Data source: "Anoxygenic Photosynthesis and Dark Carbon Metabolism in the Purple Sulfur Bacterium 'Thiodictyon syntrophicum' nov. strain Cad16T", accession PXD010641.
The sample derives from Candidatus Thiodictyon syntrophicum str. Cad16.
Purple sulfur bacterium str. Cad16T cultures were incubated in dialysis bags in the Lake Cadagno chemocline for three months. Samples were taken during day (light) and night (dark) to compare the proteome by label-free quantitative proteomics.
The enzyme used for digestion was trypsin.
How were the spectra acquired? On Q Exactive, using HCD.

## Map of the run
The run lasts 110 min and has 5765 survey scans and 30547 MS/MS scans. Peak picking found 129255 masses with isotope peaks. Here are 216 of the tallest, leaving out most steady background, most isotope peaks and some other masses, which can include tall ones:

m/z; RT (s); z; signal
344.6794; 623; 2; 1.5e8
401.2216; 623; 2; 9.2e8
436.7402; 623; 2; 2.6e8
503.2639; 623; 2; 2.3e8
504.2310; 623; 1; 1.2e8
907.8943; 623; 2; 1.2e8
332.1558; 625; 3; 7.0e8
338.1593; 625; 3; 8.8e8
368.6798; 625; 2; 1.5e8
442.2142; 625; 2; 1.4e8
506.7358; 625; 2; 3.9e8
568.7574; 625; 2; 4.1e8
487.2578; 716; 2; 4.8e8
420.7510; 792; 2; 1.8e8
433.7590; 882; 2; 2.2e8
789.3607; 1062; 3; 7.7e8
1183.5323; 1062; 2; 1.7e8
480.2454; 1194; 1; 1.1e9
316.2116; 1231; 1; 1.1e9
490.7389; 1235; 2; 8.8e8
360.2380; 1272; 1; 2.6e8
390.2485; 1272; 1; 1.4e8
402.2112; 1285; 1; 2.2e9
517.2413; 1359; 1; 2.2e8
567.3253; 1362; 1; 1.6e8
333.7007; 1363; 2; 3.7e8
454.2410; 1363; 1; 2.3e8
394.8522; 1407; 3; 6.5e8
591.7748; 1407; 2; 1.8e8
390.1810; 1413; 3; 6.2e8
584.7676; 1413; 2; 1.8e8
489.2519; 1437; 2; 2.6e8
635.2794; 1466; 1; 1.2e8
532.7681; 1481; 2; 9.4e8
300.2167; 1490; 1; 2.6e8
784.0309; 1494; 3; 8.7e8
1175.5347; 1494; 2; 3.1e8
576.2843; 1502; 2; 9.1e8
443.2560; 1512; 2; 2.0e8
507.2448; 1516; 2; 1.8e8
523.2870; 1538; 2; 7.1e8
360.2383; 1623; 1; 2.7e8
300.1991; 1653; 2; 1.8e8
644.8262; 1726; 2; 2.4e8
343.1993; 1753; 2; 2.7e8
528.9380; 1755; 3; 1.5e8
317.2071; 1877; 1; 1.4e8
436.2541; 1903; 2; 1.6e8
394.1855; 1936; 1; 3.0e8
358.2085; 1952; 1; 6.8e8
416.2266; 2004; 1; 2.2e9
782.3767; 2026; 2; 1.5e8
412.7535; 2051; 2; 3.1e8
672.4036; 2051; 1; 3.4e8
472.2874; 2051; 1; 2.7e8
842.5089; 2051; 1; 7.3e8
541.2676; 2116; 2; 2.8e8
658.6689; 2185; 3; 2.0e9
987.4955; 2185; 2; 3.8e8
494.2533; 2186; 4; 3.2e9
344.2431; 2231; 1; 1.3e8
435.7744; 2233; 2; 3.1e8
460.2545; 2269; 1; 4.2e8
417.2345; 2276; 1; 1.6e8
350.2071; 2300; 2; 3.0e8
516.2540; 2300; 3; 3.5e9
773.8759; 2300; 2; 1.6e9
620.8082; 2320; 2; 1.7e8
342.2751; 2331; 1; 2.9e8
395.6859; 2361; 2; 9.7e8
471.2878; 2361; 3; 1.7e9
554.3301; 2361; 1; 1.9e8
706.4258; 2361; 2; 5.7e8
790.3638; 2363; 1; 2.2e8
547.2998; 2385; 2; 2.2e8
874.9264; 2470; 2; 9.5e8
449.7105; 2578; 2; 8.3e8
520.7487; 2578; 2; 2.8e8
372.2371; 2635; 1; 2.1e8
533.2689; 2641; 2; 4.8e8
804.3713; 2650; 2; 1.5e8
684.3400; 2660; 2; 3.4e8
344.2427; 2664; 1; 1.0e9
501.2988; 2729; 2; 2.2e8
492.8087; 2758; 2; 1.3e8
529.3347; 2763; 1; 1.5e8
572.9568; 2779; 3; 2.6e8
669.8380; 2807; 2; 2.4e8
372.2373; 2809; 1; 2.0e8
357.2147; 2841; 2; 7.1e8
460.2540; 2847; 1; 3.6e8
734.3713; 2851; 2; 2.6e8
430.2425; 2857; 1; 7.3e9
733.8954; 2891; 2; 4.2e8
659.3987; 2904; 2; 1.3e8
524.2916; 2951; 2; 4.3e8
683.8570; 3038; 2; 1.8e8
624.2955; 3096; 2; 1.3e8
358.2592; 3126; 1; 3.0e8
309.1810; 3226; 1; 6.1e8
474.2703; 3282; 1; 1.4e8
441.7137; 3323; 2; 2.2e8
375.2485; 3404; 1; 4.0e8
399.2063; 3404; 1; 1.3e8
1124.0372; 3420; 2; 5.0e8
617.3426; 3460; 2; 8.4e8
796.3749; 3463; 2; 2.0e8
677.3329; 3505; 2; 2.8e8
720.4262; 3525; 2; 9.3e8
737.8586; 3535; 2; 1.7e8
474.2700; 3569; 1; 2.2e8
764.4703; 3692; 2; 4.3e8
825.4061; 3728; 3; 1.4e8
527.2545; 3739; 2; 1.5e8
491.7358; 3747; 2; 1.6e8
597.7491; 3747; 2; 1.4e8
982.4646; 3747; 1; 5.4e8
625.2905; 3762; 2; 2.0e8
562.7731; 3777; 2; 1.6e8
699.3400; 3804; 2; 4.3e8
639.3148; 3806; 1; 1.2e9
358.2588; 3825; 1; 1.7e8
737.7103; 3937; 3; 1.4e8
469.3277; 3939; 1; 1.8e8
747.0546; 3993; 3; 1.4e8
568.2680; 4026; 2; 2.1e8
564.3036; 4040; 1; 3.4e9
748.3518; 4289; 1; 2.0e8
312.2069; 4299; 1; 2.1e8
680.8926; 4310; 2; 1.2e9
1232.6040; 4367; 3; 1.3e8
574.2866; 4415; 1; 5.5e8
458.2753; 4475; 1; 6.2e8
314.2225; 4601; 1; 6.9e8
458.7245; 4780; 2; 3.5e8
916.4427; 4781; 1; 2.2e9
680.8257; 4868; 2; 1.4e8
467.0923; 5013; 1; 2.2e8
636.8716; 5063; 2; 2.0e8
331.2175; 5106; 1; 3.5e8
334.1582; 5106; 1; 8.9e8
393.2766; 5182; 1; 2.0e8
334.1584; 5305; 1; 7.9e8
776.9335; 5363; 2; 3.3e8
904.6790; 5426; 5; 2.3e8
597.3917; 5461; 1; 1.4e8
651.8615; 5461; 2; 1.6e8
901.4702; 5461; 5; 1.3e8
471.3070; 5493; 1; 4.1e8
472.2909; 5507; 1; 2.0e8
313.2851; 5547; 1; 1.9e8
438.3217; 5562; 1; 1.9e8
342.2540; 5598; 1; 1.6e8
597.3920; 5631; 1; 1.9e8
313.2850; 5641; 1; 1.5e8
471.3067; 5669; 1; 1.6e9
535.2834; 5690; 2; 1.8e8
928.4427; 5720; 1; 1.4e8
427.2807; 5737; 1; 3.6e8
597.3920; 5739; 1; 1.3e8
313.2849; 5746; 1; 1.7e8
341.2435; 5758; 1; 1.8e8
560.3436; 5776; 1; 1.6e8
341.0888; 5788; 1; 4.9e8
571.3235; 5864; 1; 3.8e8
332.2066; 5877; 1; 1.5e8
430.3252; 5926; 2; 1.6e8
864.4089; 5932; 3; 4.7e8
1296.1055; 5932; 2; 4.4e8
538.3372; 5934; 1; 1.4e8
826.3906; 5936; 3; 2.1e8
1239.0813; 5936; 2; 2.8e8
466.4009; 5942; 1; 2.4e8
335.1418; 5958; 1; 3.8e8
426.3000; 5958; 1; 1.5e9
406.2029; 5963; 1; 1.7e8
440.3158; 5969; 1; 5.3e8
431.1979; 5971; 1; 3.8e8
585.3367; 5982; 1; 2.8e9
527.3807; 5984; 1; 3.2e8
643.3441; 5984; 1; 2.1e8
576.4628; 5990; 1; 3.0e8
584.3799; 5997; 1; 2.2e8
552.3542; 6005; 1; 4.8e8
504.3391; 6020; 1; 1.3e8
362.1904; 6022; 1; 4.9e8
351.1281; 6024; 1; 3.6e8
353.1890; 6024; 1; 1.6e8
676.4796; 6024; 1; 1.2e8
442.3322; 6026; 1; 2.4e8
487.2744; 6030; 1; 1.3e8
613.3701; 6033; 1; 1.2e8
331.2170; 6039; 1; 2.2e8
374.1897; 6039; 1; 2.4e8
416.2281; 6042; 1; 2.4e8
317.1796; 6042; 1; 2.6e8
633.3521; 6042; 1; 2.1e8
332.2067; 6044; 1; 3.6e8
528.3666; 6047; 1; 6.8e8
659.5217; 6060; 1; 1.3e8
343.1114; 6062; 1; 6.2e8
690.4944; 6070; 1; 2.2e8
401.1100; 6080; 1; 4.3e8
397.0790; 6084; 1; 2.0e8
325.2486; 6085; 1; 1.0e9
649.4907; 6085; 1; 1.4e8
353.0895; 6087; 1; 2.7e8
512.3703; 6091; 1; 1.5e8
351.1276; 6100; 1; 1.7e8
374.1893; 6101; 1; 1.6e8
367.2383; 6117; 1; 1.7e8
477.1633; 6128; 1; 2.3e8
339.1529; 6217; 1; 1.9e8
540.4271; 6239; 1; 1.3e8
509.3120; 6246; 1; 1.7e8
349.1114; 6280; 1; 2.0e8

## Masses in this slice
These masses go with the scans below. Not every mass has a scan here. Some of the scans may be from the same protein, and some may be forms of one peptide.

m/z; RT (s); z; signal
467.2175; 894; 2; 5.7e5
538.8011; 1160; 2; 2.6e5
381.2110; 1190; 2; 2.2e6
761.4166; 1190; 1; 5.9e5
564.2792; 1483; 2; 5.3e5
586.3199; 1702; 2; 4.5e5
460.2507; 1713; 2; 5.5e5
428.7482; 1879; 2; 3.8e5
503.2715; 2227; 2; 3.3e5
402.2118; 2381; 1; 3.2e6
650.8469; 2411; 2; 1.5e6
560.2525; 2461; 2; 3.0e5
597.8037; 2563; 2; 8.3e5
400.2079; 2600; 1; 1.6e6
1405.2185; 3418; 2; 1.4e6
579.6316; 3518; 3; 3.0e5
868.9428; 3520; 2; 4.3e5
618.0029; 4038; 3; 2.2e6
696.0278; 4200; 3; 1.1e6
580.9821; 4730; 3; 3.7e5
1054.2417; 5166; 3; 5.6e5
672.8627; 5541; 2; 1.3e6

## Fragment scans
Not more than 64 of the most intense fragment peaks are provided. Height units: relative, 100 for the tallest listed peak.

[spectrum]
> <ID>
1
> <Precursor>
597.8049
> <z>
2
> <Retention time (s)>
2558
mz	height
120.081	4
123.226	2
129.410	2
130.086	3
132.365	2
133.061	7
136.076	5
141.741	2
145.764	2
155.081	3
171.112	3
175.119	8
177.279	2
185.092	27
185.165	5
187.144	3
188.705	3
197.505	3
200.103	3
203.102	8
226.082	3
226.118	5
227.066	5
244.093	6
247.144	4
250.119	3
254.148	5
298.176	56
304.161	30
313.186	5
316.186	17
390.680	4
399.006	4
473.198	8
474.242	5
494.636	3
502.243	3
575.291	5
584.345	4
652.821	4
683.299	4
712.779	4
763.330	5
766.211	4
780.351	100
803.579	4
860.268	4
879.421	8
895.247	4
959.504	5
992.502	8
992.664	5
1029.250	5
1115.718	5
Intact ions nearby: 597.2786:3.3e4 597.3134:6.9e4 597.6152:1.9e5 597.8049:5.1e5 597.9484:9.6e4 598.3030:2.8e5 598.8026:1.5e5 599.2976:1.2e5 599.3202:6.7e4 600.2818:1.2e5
What it could be:
* TTLVPTYDER, probability 99%
Peak labels:
y1+ 175.119
y2+ 304.161
y5+ 683.299
y6+ 780.351
y6++ 390.680
y7+ 879.421
y8+ 992.502
b2+ 203.102
b3+ 316.186
y6-NH3+ 763.330
b2-H2O+ 185.092
b3-H2O+ 298.176
imm. Y 136.076

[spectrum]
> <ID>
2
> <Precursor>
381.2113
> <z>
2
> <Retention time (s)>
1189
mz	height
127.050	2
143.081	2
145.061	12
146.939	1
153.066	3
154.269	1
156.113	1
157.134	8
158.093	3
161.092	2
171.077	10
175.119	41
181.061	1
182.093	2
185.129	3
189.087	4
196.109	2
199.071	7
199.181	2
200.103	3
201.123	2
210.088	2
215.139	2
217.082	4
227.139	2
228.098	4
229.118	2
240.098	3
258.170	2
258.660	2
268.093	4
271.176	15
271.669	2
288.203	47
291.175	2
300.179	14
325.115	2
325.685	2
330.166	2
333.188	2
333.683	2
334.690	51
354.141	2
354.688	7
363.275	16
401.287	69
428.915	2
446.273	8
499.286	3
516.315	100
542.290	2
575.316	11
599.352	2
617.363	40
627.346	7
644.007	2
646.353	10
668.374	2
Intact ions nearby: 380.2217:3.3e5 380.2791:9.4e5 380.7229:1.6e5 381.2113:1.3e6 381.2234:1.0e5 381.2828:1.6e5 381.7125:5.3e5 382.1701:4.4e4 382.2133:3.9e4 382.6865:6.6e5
What it could be:
* GSTEVLR, probability 90%
Peak labels:
y1+ 175.119
y2+ 288.203
y4+ 516.315
y4++ 258.660
y5+ 617.363
b2+ 145.061
y1-NH3+ 158.093
y2-NH3+ 271.176
y4-NH3+ 499.286
y5-H2O+ 599.352
y5-H2O++ 300.179
b2-H2O+ 127.050
b3-H2O+ 228.098
int. ST-CO 161.092
int. ST-H2O 171.077
int. ST 189.087
int. EV-CO 201.123
int. EV 229.118
int. TEV 330.166

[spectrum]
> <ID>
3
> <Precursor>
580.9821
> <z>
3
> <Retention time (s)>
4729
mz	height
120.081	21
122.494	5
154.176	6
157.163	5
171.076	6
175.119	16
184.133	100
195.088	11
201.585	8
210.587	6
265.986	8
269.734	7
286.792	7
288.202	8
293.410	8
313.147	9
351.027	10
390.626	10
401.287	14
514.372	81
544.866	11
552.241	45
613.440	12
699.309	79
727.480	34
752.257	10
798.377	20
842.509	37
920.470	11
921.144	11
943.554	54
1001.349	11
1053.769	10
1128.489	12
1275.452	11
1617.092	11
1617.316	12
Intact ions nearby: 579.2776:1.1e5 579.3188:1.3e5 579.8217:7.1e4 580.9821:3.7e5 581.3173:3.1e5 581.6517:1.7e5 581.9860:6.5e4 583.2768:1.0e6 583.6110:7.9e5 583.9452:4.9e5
What it could be:
* HGVEEFVTDNVLILR, probability 99%
Peak labels:
y1+ 175.119
y2+ 288.202
y3+ 401.287
y4+ 514.372
y5+ 613.440
y6+ 727.480
y7+ 842.509
y8+ 943.554
b2+ 195.088
b5+ 552.241
b6+ 699.309
b7+ 798.377
b10+ 1128.489
imm. F 120.081

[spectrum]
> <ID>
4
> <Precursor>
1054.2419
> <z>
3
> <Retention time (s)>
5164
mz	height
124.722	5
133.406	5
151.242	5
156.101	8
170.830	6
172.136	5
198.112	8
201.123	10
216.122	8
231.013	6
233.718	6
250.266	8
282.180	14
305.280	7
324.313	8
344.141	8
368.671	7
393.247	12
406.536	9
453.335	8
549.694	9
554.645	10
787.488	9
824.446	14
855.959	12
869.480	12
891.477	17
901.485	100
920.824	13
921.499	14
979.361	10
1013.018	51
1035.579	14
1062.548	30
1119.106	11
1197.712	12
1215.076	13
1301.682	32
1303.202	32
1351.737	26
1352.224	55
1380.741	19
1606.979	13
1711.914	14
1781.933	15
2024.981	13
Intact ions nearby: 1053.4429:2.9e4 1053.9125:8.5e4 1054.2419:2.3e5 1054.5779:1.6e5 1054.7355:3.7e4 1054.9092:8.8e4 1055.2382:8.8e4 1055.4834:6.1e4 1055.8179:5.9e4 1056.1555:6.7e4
What it could be:
* ISVTGPPGLTLVGADAPVNVHEGGVTATGVFVK selected as M+1, probability 90%
Peak labels:
y3+ 393.247
y11+ 1035.579
y13+ 1301.682
y17++ 855.959
y18+ 1781.933
y18++ 891.477
y21++ 1013.018
y22++ 1062.548
y23++ 1119.106
y27++ 1303.202
y28++ 1351.737
b2+ 201.123
b3-H2O+ 282.180

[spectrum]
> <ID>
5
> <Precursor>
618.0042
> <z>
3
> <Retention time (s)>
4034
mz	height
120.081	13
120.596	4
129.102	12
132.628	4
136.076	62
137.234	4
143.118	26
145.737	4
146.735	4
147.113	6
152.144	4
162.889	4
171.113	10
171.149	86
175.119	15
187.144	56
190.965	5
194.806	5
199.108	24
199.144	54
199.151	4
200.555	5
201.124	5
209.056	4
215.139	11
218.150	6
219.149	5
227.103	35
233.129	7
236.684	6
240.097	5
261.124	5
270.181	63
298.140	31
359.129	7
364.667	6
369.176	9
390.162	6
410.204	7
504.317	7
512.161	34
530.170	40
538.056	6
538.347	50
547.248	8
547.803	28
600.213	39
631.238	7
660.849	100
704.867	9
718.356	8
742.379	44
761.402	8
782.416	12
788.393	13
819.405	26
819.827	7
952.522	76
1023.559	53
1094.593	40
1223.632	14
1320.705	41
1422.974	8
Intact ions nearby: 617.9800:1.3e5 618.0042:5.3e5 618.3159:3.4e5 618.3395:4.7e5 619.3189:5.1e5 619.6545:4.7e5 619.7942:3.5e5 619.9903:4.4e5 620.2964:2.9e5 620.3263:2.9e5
What it could be:
* VVAVYPEAAGLEDHLIR, probability 99%
Peak labels:
y1+ 175.119
y4+ 538.347
y6+ 782.416
y8+ 952.522
y9+ 1023.559
y10+ 1094.593
y10++ 547.803
y11+ 1223.632
y12++ 660.849
y13++ 742.379
b2+ 199.144
b3+ 270.181
a2+ 171.149
int. VA-CO 143.118
int. VA 171.113
int. PE-CO 199.108
int. PE 227.103
int. YP-CO 233.129
int. YP 261.124
int. PEA 298.140
int. PEAA 369.176
imm. Y 136.076

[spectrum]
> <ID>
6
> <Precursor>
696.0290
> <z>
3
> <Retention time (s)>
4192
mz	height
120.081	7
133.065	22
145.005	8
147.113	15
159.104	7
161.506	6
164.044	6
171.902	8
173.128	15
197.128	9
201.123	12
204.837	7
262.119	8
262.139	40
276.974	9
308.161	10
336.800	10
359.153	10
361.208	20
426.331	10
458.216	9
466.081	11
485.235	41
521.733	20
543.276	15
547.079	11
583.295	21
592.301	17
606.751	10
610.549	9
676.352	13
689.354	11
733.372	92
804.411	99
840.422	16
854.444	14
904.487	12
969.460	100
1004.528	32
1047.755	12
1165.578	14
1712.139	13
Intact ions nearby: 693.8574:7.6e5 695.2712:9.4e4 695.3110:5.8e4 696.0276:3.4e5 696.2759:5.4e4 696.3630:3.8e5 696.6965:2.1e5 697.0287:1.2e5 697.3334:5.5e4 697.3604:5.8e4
What it could be:
* DQRPLTEEITVAGSDLVDK, probability 99%
Peak labels:
y1+ 147.113
y2+ 262.139
y3+ 361.208
y6+ 676.352
y7+ 733.372
y8+ 804.411
y10+ 1004.528
b7+ 840.422
b8+ 969.460
b8++ 485.235
b10++ 592.301
b10-H2O+ 1165.578
b10-H2O++ 583.295
int. TV-CO 173.128
int. TV 201.123

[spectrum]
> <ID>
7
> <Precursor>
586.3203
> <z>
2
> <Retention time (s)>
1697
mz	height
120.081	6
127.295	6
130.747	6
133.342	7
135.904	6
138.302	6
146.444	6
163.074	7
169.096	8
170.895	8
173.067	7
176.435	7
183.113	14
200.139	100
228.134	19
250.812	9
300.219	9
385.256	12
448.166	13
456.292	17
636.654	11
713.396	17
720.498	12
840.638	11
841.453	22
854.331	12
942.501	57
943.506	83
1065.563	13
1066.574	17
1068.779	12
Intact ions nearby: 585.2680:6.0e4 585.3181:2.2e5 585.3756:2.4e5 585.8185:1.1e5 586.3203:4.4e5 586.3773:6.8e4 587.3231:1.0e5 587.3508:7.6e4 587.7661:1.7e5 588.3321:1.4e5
What it could be:
* NLTQEQAPIR selected as M+2, probability 99%
Peak labels:
y3+ 385.256
y4+ 456.292
y6+ 713.396
y7+ 841.453
y8+ 942.501
b2+ 228.134
a2+ 200.139
int. AP 169.096
y8+ isotope 943.506

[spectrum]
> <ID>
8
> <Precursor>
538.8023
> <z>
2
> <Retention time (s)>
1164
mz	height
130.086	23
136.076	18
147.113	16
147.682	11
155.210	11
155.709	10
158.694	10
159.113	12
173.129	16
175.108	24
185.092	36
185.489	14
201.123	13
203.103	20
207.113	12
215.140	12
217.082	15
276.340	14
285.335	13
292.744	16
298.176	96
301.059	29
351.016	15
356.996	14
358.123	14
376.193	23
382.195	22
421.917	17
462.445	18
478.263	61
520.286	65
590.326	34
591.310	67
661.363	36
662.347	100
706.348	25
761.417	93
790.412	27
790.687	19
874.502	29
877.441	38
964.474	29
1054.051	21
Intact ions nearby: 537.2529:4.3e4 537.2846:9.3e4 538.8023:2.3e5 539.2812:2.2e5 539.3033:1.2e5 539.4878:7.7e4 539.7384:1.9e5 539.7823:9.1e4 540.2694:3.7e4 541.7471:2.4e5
What it could be:
* TTLVAGTAGSAK, probability 90%
Peak labels:
y1+ 147.113
y7+ 591.310
y8+ 662.347
y9+ 761.417
y10+ 874.502
b2+ 203.103
y1-NH3+ 130.086
y2-NH3+ 201.123
b2-H2O+ 185.092
b3-H2O+ 298.176
a2+ 175.108
int. TL 215.140

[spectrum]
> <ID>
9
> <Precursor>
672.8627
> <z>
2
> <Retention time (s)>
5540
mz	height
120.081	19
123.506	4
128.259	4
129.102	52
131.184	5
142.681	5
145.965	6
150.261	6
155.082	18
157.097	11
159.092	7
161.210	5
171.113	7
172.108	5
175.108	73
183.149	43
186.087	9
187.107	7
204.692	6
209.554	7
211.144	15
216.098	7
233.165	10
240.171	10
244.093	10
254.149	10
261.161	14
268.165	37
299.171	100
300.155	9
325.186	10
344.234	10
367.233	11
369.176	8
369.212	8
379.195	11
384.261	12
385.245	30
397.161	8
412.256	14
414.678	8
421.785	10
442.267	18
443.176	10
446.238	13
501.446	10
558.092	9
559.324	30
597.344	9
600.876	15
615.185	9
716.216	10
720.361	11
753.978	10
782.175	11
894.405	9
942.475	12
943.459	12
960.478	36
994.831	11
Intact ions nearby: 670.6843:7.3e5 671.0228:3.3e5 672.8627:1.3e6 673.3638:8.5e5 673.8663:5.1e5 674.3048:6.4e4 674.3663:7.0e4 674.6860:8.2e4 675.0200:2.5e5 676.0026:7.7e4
What it could be:
* LGQLFTNEGPLGV, probability 99%
Peak labels:
y2+ 175.108
y4+ 385.245
y5+ 442.267
b2+ 171.113
b3+ 299.171
b4+ 412.256
b5+ 559.324
b9+ 960.478
y2-H2O+ 157.097
y4-H2O+ 367.233
b9-H2O+ 942.475
b9-NH3+ 943.459
a4+ 384.261
int. GPL 268.165
int. GPLG 325.186
int. GQLF 446.238
imm. F 120.081

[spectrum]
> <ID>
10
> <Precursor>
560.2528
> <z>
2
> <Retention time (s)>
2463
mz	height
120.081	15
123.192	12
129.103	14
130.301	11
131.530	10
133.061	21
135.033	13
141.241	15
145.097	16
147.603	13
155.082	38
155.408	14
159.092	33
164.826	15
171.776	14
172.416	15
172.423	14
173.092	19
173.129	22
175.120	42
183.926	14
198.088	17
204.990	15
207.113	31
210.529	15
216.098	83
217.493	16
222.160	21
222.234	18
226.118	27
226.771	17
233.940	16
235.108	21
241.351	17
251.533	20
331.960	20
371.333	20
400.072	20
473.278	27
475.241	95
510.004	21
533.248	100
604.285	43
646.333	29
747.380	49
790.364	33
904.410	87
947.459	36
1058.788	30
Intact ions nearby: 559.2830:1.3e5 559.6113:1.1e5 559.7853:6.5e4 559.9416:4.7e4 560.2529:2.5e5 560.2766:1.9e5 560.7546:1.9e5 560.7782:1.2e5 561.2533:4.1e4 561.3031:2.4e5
What it could be:
* NTNWEGGWR, probability 99%
Peak labels:
y1+ 175.120
y4+ 475.241
y5+ 604.285
y6+ 790.364
y7+ 904.410
b2+ 216.098
b2-H2O+ 198.088
imm. W 159.092

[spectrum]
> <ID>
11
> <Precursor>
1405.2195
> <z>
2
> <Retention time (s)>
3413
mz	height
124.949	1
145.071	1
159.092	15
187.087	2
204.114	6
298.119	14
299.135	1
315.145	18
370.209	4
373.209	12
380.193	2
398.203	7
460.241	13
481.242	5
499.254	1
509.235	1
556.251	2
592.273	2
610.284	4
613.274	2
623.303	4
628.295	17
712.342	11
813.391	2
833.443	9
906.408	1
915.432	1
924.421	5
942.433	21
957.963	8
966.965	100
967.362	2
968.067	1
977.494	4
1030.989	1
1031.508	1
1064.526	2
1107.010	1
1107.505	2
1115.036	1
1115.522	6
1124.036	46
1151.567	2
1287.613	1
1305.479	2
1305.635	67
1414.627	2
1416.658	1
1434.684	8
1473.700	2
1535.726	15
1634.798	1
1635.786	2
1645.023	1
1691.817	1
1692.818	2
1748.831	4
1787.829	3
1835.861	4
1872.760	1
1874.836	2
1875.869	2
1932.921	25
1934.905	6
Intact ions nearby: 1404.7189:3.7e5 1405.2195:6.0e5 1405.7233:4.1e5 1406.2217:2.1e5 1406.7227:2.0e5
What it could be: not identified

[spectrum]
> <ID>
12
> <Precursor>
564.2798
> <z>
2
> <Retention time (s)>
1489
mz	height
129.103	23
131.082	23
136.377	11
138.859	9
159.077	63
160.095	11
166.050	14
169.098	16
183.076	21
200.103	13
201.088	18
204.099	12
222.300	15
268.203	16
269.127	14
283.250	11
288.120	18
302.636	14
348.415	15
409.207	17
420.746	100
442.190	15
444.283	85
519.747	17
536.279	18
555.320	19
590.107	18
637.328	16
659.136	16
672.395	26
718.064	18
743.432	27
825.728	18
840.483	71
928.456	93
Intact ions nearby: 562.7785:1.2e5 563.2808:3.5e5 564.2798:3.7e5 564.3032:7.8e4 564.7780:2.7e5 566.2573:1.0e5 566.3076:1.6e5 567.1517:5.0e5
What it could be:
* AQGYATGQFGK, probability 70%
* other, probability 30%
Peak labels:
y5+ 536.279
y6+ 637.328
y9+ 928.456
b2+ 200.103
y1-H2O+ 129.103
y10-H2O++ 519.747
b2-NH3+ 183.076

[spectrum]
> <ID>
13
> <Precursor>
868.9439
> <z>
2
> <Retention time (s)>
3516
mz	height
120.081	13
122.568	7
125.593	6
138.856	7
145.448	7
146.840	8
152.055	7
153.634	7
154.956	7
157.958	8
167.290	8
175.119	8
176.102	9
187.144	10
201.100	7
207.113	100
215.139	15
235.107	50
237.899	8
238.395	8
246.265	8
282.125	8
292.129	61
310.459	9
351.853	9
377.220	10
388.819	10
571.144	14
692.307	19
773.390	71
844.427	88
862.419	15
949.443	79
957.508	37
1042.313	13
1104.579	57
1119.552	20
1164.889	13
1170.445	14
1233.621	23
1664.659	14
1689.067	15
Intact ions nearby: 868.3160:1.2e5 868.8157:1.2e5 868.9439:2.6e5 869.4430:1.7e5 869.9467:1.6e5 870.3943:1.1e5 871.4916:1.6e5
What it could be:
* TLTSTEFIAGGVAQGER, probability 90%
Peak labels:
y1+ 175.119
y8+ 773.390
y9+ 844.427
y10+ 957.508
y11+ 1104.579
y12+ 1233.621
b2+ 215.139
a2+ 187.144
imm. F 120.081

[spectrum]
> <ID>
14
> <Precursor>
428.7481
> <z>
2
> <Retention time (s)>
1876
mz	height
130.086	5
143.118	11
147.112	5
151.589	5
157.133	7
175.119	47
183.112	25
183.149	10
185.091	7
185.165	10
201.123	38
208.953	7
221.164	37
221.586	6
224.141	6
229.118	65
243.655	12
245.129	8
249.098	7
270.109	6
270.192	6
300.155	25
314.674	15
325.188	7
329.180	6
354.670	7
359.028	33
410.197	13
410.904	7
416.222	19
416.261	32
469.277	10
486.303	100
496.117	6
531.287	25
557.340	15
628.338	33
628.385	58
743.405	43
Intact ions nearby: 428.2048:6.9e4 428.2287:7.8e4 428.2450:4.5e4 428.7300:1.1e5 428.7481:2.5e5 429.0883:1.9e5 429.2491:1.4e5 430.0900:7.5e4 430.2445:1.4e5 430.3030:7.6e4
What it could be:
* LDAAPLTR, probability 99%
Peak labels:
y1+ 175.119
y4+ 486.303
y4++ 243.655
y5+ 557.340
y7+ 743.405
b2+ 229.118
b3+ 300.155
y4-NH3+ 469.277
a2+ 201.123

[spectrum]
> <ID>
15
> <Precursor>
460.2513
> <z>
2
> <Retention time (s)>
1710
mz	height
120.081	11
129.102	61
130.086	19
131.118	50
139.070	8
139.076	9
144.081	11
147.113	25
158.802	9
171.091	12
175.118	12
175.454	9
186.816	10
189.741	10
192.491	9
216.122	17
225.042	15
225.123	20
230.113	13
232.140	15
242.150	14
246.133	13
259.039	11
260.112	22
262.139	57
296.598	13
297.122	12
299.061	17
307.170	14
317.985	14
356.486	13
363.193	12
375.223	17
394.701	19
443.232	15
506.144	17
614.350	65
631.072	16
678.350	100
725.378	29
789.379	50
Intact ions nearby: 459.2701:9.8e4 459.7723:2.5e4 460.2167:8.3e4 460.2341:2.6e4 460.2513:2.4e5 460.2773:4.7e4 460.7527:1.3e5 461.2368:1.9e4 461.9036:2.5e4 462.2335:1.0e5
What it could be:
* IQGVM(ox)LDK, probability 70%
* other, probability 30%
Peak labels:
y1+ 147.113
y2+ 262.139
y3+ 375.223
y6+ 678.350
b2+ 242.150
y1-H2O+ 129.102
y1-NH3+ 130.086
y6-CH4SO+ 614.350
y7-NH3+ 789.379
y7-H2O++ 394.701
b2-NH3+ 225.123

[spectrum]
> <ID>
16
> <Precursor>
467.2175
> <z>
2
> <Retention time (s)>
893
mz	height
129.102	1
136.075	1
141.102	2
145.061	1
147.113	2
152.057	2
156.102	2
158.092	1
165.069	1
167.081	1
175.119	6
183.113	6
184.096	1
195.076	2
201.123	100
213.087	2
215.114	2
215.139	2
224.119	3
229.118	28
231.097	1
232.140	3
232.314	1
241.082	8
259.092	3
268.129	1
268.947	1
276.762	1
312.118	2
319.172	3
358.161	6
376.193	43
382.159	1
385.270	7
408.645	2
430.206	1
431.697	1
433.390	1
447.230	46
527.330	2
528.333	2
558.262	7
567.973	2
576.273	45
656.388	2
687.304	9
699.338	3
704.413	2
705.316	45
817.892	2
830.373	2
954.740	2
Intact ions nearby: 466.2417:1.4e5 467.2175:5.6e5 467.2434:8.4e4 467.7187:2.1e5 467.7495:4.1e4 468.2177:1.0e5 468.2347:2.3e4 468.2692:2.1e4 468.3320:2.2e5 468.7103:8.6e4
What it could be:
* DLEEAGSGR, probability 99%
Peak labels:
y1+ 175.119
y2+ 232.140
y3+ 319.172
y4+ 376.193
y5+ 447.230
y5++ 224.119
y6+ 576.273
y7+ 705.316
b2+ 229.118
b3+ 358.161
y1-NH3+ 158.092
y2-NH3+ 215.114
y5-NH3+ 430.206
y6-H2O+ 558.262
y7-H2O+ 687.304
a2+ 201.123
int. GS 145.061
int. EE-CO 231.097
int. EE-H2O 241.082
int. EE 259.092

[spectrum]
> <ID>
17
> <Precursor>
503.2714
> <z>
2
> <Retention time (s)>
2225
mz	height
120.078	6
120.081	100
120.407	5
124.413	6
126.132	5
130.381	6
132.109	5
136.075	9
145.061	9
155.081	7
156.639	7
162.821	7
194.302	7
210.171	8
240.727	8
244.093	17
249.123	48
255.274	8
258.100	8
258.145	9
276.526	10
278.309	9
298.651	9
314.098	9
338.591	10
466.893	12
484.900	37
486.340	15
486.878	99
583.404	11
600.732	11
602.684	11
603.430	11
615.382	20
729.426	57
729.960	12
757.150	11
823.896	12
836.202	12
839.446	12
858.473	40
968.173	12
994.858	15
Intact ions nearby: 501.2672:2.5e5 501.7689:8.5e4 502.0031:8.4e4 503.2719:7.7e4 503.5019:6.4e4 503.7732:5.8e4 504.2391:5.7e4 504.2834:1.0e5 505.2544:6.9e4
What it could be:
* FENEVIVR, probability 85%
* other, probability 15%
Peak labels:
y4+ 486.340
y5+ 615.382
y6+ 729.426
y7+ 858.473
a2+ 249.123
imm. F 120.081

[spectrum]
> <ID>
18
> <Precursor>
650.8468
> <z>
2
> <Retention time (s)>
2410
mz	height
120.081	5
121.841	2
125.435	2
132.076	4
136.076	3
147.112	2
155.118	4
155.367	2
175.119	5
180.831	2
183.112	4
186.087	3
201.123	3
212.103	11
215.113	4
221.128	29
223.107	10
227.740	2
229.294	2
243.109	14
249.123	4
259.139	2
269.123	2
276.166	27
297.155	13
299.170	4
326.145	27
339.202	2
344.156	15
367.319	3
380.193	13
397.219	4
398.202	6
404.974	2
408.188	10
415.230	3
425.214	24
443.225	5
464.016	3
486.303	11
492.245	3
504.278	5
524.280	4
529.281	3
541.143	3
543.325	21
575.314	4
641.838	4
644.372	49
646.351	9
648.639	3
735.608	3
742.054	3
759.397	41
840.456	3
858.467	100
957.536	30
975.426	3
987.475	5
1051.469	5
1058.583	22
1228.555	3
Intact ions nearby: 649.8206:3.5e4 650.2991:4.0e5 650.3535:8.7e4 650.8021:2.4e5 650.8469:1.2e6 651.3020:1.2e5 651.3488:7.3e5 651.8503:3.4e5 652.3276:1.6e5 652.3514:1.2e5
What it could be:
* GGQTVVDTGPLTR, probability 99%
Peak labels:
y1+ 175.119
y2+ 276.166
y4+ 486.303
y5+ 543.325
y6+ 644.372
y7+ 759.397
y8+ 858.467
y9+ 957.536
y10+ 1058.583
b3+ 243.109
b4+ 344.156
b5+ 443.225
y2-NH3+ 259.139
y8-H2O+ 840.456
b4-H2O+ 326.145
b5-H2O+ 425.214
b6-H2O+ 524.280
a3+ 215.113
a5+ 415.230
precursor-H2O++ 641.838
int. TV-H2O 183.112
int. GQ 186.087
int. TV 201.123
Looks chimeric with: TFEEM(ox)AALDTR [z=2] - b2+ 249.123, y4+ 504.278, y5+ 575.314, y6+ 646.351, y9+ 1051.469

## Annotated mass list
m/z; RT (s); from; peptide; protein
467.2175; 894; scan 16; DLEEAGSGR; Arylsulfatase (A0A2K8UB90)
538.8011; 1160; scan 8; TTLVAGTAGSAK; non-specific serine/threonine protein kinase (A0A2K8U8T5)
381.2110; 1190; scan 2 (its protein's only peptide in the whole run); GSTEVLR; Fimbrial assembly protein (A0A2K8U2X7) (rests on one peptide)
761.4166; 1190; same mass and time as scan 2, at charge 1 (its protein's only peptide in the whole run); GSTEVLR; Fimbrial assembly protein (A0A2K8U2X7) (rests on one peptide)
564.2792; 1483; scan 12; AQGYATGQFGK (uncertain); a variant or close relative of Arylsulfatase (A0A2K8UB90), if the peptide is right
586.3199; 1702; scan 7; NLTQEQAPIR selected as M+2; Cytochrome c oxidase accessory protein CcoG (A0A2K8U617)
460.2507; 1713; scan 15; IQGVM(ox)LDK (uncertain); Cytochrome c oxidase accessory protein CcoG (A0A2K8U617), if the peptide is right
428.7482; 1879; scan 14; LDAAPLTR; Cytochrome c oxidase accessory protein CcoG (A0A2K8U617)
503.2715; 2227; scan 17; FENEVIVR; non-specific serine/threonine protein kinase (A0A2K8U8T5)
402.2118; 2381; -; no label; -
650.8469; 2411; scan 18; GGQTVVDTGPLTR; Arylsulfatase (A0A2K8UB90)
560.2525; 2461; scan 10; NTNWEGGWR; Arylsulfatase (A0A2K8UB90)
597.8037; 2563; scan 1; TTLVPTYDER; Cytochrome c oxidase accessory protein CcoG (A0A2K8U617)
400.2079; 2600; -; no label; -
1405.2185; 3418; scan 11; no label; -
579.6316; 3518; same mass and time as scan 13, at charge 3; TLTSTEFIAGGVAQGER; non-specific serine/threonine protein kinase (A0A2K8U8T5)
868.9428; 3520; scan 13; TLTSTEFIAGGVAQGER; non-specific serine/threonine protein kinase (A0A2K8U8T5)
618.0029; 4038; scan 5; VVAVYPEAAGLEDHLIR; non-specific serine/threonine protein kinase (A0A2K8U8T5)
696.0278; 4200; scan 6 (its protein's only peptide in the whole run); DQRPLTEEITVAGSDLVDK; DUF4342 domain-containing protein (A0A2K8UG72) (rests on one peptide)
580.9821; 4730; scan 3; HGVEEFVTDNVLILR; non-specific serine/threonine protein kinase (A0A2K8U8T5)
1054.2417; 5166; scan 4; ISVTGPPGLTLVGADAPVNVHEGGVTATGVFVK selected as M+1; Cytochrome c oxidase accessory protein CcoG (A0A2K8U617)
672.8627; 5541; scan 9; LGQLFTNEGPLGV; non-specific serine/threonine protein kinase (A0A2K8U8T5)

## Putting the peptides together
- Scans 1, 4, 7 and 14: 4 peptides of Cytochrome c oxidase accessory protein CcoG (THSYN_08780, A0A2K8U617, Candidatus Thiodictyon). These scans cover residues 146-153, 240-249, 405-437 and 442-451 of its 477 residues. Scan 15 may belong here too.
- Scans 3, 5, 8, 9, 13 and 17: 6 peptides of non-specific serine/threonine protein kinase (THSYN_14105, A0A2K8U8T5, Candidatus Thiodictyon). These scans cover residues 33-44, 147-154, 187-201, 289-305, 340-356 and 499-511 of its 511 residues.
- Scans 10, 16 and 18: 3 peptides of Arylsulfatase (THSYN_18200, A0A2K8UB90, Candidatus Thiodictyon). These scans cover residues 169-181, 292-300 and 486-494 of its 496 residues. Scan 12 may belong here too.